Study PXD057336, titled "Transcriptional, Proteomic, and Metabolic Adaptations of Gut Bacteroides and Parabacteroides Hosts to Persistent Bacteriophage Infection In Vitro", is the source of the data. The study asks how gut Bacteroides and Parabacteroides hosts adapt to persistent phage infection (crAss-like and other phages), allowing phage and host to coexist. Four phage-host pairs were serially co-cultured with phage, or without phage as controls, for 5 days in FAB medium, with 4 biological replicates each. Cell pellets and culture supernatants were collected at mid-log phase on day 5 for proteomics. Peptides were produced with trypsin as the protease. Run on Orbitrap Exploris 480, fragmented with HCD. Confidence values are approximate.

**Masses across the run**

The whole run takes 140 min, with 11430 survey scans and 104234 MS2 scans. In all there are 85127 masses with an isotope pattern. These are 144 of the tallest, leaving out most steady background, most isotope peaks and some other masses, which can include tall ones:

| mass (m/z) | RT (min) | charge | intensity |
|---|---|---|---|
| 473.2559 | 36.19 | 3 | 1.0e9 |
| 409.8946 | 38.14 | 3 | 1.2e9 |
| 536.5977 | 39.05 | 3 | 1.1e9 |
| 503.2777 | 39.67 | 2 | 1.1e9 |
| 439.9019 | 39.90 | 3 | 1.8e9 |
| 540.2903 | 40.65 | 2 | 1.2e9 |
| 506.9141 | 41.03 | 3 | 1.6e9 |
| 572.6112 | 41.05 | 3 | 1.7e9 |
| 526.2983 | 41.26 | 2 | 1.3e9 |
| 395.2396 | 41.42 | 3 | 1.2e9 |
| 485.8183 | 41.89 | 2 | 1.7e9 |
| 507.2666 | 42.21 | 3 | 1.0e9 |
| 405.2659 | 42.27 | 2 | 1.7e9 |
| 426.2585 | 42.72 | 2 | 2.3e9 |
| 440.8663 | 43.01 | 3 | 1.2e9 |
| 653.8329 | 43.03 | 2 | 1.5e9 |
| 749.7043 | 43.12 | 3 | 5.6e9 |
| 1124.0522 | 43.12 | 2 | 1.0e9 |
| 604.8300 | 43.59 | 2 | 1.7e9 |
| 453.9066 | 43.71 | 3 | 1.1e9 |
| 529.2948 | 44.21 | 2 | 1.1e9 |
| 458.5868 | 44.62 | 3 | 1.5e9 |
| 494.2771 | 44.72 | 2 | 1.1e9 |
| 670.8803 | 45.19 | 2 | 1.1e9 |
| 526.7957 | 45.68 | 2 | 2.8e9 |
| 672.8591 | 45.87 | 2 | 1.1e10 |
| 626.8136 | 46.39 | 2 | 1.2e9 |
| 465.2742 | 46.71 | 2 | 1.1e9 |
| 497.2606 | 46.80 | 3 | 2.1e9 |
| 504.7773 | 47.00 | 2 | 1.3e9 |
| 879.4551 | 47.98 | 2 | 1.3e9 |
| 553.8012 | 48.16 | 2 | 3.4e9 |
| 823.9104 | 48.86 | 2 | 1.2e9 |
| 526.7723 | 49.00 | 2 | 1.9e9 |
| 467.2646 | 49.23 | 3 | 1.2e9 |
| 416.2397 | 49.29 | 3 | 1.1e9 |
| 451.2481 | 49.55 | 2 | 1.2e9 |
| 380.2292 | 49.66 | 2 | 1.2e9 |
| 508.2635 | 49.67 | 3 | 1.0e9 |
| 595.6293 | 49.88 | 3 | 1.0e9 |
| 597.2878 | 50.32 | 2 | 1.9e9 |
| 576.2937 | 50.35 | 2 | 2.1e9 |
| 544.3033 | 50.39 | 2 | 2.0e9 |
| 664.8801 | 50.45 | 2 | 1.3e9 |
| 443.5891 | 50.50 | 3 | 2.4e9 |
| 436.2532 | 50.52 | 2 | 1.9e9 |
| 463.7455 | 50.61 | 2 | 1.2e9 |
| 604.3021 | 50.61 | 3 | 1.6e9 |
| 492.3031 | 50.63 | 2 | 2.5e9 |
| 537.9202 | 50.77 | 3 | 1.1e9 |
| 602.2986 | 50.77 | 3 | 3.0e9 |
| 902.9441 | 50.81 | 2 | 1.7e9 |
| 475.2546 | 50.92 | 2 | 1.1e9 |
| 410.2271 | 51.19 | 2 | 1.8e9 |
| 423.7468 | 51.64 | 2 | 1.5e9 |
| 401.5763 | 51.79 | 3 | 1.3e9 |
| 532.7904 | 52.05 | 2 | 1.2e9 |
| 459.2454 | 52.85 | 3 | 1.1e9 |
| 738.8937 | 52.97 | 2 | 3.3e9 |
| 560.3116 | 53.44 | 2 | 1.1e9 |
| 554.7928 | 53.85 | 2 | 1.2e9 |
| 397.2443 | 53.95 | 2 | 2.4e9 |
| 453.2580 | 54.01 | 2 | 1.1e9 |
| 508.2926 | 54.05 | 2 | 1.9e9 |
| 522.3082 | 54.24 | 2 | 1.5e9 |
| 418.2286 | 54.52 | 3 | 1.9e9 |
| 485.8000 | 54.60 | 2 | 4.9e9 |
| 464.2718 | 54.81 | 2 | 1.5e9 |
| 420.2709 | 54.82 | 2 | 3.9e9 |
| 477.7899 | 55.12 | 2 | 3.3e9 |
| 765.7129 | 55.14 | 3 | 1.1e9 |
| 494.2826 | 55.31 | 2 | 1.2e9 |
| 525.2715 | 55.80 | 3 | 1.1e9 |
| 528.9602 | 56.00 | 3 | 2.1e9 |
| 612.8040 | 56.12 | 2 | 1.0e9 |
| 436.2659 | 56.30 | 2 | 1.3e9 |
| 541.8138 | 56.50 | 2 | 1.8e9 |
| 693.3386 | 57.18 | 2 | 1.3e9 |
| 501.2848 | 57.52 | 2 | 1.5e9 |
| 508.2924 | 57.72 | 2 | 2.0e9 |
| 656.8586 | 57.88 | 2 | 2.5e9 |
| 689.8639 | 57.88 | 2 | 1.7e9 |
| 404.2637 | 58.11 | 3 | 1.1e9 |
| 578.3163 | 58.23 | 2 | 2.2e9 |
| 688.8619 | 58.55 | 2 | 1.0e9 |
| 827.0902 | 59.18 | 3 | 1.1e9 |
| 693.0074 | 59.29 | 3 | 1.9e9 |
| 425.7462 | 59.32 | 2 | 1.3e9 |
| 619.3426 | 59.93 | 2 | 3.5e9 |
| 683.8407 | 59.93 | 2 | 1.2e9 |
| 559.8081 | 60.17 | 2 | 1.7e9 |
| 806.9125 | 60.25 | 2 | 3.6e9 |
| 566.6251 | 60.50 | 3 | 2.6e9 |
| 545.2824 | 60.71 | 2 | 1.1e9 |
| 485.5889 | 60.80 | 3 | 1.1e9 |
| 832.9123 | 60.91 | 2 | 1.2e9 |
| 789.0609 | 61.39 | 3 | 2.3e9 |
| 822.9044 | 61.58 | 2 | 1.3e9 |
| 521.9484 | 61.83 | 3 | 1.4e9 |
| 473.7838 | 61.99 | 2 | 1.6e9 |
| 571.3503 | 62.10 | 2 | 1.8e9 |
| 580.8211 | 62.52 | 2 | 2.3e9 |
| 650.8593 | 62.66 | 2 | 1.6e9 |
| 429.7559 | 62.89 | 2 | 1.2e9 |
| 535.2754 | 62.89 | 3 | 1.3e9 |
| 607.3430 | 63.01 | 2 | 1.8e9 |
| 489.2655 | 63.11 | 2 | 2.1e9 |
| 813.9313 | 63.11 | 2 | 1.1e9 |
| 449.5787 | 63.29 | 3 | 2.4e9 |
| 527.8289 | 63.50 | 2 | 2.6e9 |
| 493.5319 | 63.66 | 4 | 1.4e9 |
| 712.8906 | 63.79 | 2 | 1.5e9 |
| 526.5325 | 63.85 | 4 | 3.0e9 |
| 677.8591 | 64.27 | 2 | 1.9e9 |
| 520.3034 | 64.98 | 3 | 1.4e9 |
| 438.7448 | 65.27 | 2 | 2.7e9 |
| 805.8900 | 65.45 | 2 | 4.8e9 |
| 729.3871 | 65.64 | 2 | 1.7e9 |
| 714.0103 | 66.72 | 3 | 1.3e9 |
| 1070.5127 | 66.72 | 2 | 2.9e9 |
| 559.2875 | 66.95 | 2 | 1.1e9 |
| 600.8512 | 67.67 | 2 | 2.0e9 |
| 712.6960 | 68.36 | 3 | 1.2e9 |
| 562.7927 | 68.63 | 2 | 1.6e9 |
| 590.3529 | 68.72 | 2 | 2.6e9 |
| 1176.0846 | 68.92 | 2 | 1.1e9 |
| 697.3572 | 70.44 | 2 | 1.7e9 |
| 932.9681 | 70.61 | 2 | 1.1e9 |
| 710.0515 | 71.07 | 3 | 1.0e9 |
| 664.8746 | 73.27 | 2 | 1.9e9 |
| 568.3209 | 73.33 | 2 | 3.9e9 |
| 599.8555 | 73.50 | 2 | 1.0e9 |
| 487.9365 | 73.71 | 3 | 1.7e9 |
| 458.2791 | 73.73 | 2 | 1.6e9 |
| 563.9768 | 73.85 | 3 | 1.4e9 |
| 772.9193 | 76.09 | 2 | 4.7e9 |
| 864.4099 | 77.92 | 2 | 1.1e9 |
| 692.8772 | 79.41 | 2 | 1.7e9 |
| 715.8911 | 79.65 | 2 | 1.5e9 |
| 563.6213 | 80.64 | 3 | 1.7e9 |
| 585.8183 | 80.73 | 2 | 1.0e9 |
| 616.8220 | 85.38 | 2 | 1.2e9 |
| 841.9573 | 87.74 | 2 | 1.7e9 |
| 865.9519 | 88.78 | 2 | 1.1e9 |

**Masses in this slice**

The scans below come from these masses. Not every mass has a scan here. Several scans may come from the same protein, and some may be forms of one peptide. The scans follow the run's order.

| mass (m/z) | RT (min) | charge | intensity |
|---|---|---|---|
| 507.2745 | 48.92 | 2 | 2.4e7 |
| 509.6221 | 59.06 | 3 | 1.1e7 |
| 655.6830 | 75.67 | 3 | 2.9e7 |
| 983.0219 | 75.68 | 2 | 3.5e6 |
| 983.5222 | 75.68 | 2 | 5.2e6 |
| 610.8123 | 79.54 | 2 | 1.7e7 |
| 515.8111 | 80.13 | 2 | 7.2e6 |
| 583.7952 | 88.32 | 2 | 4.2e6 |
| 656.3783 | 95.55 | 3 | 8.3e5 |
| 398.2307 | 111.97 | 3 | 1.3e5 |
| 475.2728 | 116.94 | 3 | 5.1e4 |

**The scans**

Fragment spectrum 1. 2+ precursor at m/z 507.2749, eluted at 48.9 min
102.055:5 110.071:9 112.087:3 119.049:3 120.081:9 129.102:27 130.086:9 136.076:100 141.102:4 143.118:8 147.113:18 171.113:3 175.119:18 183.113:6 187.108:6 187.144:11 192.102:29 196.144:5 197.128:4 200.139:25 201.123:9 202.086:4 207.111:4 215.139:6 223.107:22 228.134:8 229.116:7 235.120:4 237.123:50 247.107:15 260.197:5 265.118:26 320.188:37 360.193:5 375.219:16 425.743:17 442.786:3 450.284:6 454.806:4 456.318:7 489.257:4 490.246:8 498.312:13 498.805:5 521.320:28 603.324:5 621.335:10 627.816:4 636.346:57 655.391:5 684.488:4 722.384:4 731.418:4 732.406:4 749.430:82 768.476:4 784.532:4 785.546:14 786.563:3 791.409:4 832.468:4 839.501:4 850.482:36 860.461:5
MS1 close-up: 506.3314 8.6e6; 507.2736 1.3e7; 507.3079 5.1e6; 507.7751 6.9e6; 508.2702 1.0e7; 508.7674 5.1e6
Marked peaks: {"imm(R-NH3)": 112.087, "imm(F)": 120.081, "y1-H2O": 129.102, "y1-NH3": 130.086, "imm(Y)": 136.076, "y1": 147.113, "internal TL-CO": 187.144, "internal TL-H2O": 197.128, "internal LD-CO": 201.123, "internal TL": 215.139, "internal LD": 229.116, "a2": 237.123, "b2-H2O": 247.107, "b2": 265.118, "b3-H2O": 360.193, "y6++": 375.219, "y7++": 425.743, "y3": 450.284, "y4": 521.320, "y5": 636.346, "y6-H2O": 731.418, "y6-NH3": 732.406, "y6": 749.430, "y7-H2O": 832.468, "y7": 850.482}
Peptide: YTLDAFRK
Match confidence: very strong, 99%

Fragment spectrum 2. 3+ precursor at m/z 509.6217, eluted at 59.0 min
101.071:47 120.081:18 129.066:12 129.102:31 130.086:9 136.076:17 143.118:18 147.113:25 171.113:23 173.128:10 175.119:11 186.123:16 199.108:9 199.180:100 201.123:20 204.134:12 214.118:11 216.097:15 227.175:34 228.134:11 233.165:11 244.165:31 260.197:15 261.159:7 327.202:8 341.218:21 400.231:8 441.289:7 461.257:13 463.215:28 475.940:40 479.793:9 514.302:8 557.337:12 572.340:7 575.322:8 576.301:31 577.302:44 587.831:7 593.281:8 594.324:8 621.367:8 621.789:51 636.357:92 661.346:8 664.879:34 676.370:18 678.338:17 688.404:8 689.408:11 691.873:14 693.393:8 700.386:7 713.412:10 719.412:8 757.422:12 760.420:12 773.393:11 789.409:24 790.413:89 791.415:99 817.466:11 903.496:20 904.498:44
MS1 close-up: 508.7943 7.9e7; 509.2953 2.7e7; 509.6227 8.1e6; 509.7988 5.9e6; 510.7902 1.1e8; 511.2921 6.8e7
Marked peaks: {"imm(Q)": 101.071, "y1-H2O": 129.102, "y1-NH3": 130.086, "y1": 147.113, "a2": 171.113, "b2": 199.108, "y2": 260.197, "y12+++": 475.940, "y9++": 557.337, "y10++": 621.367, "y11++": 664.879, "y12++": 713.412}
Peptide: TPSQVENIRLELK
Match confidence: strong, 90%
Looks chimeric with: IINVLGSDGK (2+), giving y2 204.134, b2 227.175, b3 341.218, y5 463.215, y6 576.301, y8 789.409

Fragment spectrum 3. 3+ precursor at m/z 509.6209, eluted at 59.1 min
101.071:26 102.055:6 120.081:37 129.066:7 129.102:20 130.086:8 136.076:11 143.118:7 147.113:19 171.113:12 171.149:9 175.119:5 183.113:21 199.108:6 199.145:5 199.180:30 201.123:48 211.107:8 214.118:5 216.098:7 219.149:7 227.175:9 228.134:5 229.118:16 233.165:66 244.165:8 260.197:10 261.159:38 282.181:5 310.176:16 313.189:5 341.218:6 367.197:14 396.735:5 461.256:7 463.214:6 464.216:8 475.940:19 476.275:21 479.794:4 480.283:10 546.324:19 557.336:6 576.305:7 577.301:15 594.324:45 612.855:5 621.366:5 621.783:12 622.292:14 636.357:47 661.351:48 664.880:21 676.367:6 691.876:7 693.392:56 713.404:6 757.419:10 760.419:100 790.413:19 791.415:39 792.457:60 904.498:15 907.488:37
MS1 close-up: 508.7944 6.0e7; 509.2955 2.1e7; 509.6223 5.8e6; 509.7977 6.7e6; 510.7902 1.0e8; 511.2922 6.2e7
Same precursor as scan 2 and at about the same time. The peaks in common include scan 2's b2, y1, y2, y9++, y10++, y11++, y12++ and y12+++.
Marked peaks: {"imm(Q)": 101.071, "imm(E)": 102.055, "y1-H2O": 129.102, "y1-NH3": 130.086, "y1": 147.113, "a2": 171.113, "b2": 199.108, "y2": 260.197, "y12+++": 475.940, "y12+++ iso1": 476.275, "y9++": 557.336, "y10-NH3++": 612.855, "y10++": 621.366, "y11++": 664.880, "y12++": 713.404}
Peptide: TPSQVENIRLELK
Match confidence: strong, 90%

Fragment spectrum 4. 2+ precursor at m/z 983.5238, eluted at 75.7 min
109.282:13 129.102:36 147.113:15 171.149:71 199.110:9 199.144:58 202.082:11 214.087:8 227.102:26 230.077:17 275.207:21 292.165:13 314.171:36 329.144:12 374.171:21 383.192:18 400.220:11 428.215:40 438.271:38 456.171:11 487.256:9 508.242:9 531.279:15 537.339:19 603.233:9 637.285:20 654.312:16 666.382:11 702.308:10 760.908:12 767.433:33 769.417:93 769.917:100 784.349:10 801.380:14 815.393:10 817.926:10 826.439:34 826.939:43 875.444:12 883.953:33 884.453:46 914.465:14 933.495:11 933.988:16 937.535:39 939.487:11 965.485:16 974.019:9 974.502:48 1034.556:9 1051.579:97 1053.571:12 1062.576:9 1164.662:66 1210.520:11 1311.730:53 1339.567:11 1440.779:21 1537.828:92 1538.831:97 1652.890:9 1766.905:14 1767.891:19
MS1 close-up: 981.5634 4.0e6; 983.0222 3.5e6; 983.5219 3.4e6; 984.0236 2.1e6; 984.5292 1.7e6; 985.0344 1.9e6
Marked peaks: {"y1-H2O": 129.102, "y1": 147.113, "a2": 171.149, "internal PE-CO": 199.110, "b2": 199.144, "internal DN-CO": 202.082, "internal PE": 227.102, "internal DN": 230.077, "y2": 275.207, "internal YK": 292.165, "b3": 314.171, "internal VDN": 329.144, "internal PEF": 374.171, "a4": 400.220, "b4": 428.215, "y3": 438.271, "internal DNPE": 456.171, "internal PEFI": 487.256, "b5-NH3": 508.242, "y4": 537.339, "b6-NH3": 637.285, "b6": 654.312, "y5": 666.382, "y13-NH3++": 760.908, "y6": 767.433, "y13++": 769.417, "y13++ iso1": 769.917, "b7-NH3": 784.349, "b7": 801.380, "y14-NH3++": 817.926, "y14++": 826.439, "y14++ iso1": 826.939, "y15-NH3++": 875.444, "y15++": 883.953, "y15++ iso1": 884.453, "b8": 914.465, "y16++": 933.495, "y8": 937.535, "precursor-H2O++": 974.019, "precursor-NH3++": 974.502, "y9-NH3": 1034.556, "y9": 1051.579, "y10": 1164.662, "y11": 1311.730, "y12": 1440.779, "y13": 1537.828, "y13 iso1": 1538.831, "y15": 1766.905}
Peptide: VVDNPEFINGITEVYKK via the M+1 peak
Match confidence: very strong, 99%

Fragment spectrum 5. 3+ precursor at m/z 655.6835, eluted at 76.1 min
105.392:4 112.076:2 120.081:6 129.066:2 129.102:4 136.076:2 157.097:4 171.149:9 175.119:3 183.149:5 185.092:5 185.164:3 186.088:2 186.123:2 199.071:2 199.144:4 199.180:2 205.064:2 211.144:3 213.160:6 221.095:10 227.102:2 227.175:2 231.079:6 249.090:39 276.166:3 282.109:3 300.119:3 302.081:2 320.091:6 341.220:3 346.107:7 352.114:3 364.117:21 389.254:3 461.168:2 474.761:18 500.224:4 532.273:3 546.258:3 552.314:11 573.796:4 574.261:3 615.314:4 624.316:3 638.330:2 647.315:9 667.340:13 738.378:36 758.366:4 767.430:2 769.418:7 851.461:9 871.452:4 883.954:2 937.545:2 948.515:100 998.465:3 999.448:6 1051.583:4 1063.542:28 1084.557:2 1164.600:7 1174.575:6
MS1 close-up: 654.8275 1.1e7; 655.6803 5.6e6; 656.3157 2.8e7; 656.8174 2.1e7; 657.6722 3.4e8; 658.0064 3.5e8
Marked peaks: {"imm(F)": 120.081, "y1-H2O": 129.102, "imm(Y)": 136.076, "a2": 171.149, "b2": 199.144, "y6": 767.430, "y13++": 769.418, "y15++": 883.954, "y8": 937.545, "y9": 1051.583}
Peptide: VVDNPEFINGITEVYKK
Match confidence: strong, 90%
Looks chimeric with: M(+15.99)TDPIADYLTR (2+), giving y1 175.119, b2 249.090, y2 276.166, b3 364.117, y3 389.254, b4 461.168, y4 552.314, y5 667.340, y6 738.378, y7 851.461, y8 948.515, y9 1063.542, y10 1164.600

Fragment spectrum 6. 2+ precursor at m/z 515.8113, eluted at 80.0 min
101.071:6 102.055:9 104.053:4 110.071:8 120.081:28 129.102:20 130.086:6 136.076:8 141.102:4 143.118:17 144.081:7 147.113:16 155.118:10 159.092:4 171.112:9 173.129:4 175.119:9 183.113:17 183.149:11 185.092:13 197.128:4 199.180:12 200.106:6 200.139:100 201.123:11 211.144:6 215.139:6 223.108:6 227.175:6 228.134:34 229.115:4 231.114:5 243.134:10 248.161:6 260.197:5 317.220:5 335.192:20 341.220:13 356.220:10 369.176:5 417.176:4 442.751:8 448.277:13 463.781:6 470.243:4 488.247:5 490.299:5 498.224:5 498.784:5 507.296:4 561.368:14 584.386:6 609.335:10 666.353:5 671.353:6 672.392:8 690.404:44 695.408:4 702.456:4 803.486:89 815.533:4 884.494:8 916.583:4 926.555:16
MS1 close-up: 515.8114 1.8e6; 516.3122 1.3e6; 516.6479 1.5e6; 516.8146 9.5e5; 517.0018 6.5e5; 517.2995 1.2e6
Marked peaks: {"imm(E)": 102.055, "y1-H2O": 129.102, "y1-NH3": 130.086, "y1": 147.113, "internal IS-CO": 173.129, "internal IS-H2O": 183.113, "internal LL-CO": 199.180, "a2": 200.139, "internal IS": 201.123, "internal LE-CO": 215.139, "internal LL": 227.175, "b2": 228.134, "internal LE": 243.134, "y2": 248.161, "y3": 335.192, "b3": 341.220, "internal LLE": 356.220, "y4": 448.277, "precursor-NH3++": 507.296, "y5": 561.368, "y6-H2O": 672.392, "y6": 690.404, "y7": 803.486, "y8": 916.583}
Peptide: NLLEIISTK
Match confidence: very strong, 99%

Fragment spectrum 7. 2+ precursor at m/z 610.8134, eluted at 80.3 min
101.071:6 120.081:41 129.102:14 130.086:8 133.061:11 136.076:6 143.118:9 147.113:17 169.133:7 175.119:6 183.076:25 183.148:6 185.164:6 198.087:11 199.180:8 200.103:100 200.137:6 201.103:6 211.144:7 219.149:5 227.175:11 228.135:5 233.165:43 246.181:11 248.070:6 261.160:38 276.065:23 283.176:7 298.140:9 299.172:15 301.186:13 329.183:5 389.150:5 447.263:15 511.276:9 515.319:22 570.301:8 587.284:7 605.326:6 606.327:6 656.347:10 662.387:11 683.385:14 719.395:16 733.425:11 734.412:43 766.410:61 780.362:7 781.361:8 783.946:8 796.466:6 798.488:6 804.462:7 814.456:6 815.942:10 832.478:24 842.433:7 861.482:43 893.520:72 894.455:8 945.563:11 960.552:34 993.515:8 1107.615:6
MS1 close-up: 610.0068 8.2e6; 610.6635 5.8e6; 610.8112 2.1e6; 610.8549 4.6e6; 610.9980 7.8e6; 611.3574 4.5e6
Marked peaks: {"y1-H2O": 129.102, "y1-NH3": 130.086, "y1": 147.113, "y2": 246.181, "a2": 248.070, "b2": 276.065, "b3": 389.150, "y7": 719.395, "y8": 832.478, "y9": 945.563}
Peptide: DC(+57.02)IISDIASVK
Match confidence: strong, 90%
Looks chimeric with: IFVGAAFPATVK (2+), giving b2 261.160, y5 515.319, y6 662.387, y7 733.425, y8 804.462, y9 861.482, y10 960.552, y11 1107.615

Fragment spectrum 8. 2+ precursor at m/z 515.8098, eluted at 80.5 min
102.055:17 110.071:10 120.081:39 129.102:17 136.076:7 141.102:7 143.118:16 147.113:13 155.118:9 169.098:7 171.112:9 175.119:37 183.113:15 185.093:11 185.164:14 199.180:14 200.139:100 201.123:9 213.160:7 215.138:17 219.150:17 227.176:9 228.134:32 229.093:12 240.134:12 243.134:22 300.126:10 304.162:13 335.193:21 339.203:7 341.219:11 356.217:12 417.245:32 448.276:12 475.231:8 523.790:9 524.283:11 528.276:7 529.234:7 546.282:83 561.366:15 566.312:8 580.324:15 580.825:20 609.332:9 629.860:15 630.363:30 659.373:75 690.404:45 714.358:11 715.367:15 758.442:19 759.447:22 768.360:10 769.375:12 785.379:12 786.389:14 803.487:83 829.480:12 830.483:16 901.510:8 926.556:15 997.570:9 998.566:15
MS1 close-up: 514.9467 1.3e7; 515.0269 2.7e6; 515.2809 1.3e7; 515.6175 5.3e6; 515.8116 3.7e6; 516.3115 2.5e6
The same precursor as scan 6 and at about the same time. Recurring here: that scan's b2, b3, y1, y3, y4, y5, y6 and y7.
Marked peaks: {"imm(E)": 102.055, "y1-H2O": 129.102, "y1": 147.113, "a2": 200.139, "b2": 228.134, "y3": 335.193, "b3": 341.219, "internal LLE": 356.217, "y4": 448.276, "y5": 561.366, "y6": 690.404, "y7": 803.487}
Peptide: NLLEIISTK
Match confidence: very strong, 99%
Looks chimeric with: FVNNAPAAVLELER (3+), giving y1 175.119, y2 304.162, y3 417.245, b4 475.231, y5 659.373, b7 714.358, y6 758.442, y7 829.480, y9 997.570

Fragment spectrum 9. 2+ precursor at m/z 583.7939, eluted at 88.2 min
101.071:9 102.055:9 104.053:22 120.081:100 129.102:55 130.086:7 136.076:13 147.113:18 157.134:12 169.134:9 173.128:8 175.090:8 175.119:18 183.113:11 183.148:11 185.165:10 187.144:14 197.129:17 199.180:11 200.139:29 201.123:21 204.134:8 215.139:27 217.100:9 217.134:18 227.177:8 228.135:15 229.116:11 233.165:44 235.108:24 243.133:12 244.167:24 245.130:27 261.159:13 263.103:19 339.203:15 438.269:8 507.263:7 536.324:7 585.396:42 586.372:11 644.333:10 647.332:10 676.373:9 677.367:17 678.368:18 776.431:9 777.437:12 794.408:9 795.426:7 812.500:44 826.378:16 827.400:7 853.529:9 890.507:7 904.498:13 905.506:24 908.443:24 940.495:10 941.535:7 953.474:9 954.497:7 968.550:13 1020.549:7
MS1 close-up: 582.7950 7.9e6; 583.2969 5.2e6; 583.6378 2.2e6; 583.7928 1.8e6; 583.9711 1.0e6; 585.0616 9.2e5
Marked peaks: {"imm(E)": 102.055, "imm(F)": 120.081, "y1-H2O": 129.102, "y1-NH3": 130.086, "y1": 147.113, "y2": 261.159, "y6": 647.332, "y7": 794.408}
Peptide: VSWFEGSLNK
Match confidence: moderate, 65%

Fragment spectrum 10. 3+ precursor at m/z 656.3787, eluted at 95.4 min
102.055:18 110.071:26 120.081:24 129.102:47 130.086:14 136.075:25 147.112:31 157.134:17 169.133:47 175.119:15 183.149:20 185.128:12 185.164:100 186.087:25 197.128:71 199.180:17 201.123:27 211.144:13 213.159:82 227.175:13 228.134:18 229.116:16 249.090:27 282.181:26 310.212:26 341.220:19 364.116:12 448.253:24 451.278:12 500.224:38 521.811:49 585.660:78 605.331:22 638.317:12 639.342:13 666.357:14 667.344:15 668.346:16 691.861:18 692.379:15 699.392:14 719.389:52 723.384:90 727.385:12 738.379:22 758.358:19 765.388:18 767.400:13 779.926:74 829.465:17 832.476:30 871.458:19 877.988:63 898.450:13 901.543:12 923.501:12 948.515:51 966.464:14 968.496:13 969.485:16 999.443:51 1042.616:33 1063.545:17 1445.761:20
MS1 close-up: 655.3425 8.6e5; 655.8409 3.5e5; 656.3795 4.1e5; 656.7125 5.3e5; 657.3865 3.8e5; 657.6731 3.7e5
Compared with scan 7, the neutral mass is about 746.50 Da heavier. Shared peaks include that scan's y1, y7 and y8.
Marked peaks: {"y1-H2O": 129.102, "y1-NH3": 130.086, "y1": 147.112, "a2": 185.164, "b2": 213.159, "b3": 310.212, "y16+++": 585.660, "y7": 719.389, "y13++": 723.384, "y14++": 779.926, "y15++": 829.465, "y8": 832.476, "y16++": 877.988, "y13": 1445.761}
Peptide: VLPVLPKDC(+57.02)IISDIASVK
Match confidence: strong, 90%

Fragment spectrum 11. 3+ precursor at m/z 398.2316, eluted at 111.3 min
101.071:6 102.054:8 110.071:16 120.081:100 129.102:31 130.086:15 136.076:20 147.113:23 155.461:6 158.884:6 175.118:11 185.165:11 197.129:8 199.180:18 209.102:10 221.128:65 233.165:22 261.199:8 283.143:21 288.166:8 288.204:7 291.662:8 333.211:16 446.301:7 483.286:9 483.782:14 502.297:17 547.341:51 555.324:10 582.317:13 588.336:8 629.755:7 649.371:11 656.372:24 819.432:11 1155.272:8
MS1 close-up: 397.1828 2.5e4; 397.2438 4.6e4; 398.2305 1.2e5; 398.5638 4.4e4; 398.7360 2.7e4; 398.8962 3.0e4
Marked peaks: nothing assigned
Peptide: unassigned

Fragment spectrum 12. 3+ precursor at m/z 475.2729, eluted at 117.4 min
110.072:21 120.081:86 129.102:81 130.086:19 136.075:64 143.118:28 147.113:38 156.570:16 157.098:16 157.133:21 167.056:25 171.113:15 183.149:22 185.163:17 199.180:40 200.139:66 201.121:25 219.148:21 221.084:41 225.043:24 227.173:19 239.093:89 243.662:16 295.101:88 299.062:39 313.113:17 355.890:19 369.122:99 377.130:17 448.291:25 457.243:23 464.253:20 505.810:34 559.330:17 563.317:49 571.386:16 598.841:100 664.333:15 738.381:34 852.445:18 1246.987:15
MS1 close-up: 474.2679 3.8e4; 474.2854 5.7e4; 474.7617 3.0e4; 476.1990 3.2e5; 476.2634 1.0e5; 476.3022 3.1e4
Marked peaks: nothing assigned
Peptide: no peptide assigned

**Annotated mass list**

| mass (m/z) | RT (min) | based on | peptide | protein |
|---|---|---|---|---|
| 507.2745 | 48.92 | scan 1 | YTLDAFRK | Prephenate dehydrogenase (A0A3E4KYG8) |
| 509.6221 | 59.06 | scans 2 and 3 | TPSQVENIRLELK | Prephenate dehydrogenase (A0A3E4KYG8) |
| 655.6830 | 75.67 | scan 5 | VVDNPEFINGITEVYKK | frp |
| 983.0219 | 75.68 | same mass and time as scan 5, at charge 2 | VVDNPEFINGITEVYKK | frp |
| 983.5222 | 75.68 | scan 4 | VVDNPEFINGITEVYKK via the M+1 peak | frp |
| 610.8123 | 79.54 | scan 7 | DC(+57.02)IISDIASVK | Prephenate dehydrogenase (A0A3E4KYG8) |
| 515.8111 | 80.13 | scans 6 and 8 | NLLEIISTK | Prephenate dehydrogenase (A0A3E4KYG8) |
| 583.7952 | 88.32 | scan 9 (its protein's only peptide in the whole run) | VSWFEGSLNK (uncertain) | Uncharacterized protein (A0A174W0Z9), if the peptide is right (rests on one peptide) |
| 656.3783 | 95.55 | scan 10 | VLPVLPKDC(+57.02)IISDIASVK | Prephenate dehydrogenase (A0A3E4KYG8) |
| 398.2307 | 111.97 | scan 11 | unknown | - |
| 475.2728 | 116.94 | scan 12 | unknown | - |

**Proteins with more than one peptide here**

- Scans 1, 2, 3, 6, 7, 8 and 10: 5 peptides of Prephenate dehydrogenase (DWX27_21510, A0A3E4KYG8, Bacteroides intestinalis). These scans cover residues 66-91 and 219-240 of its 257 residues.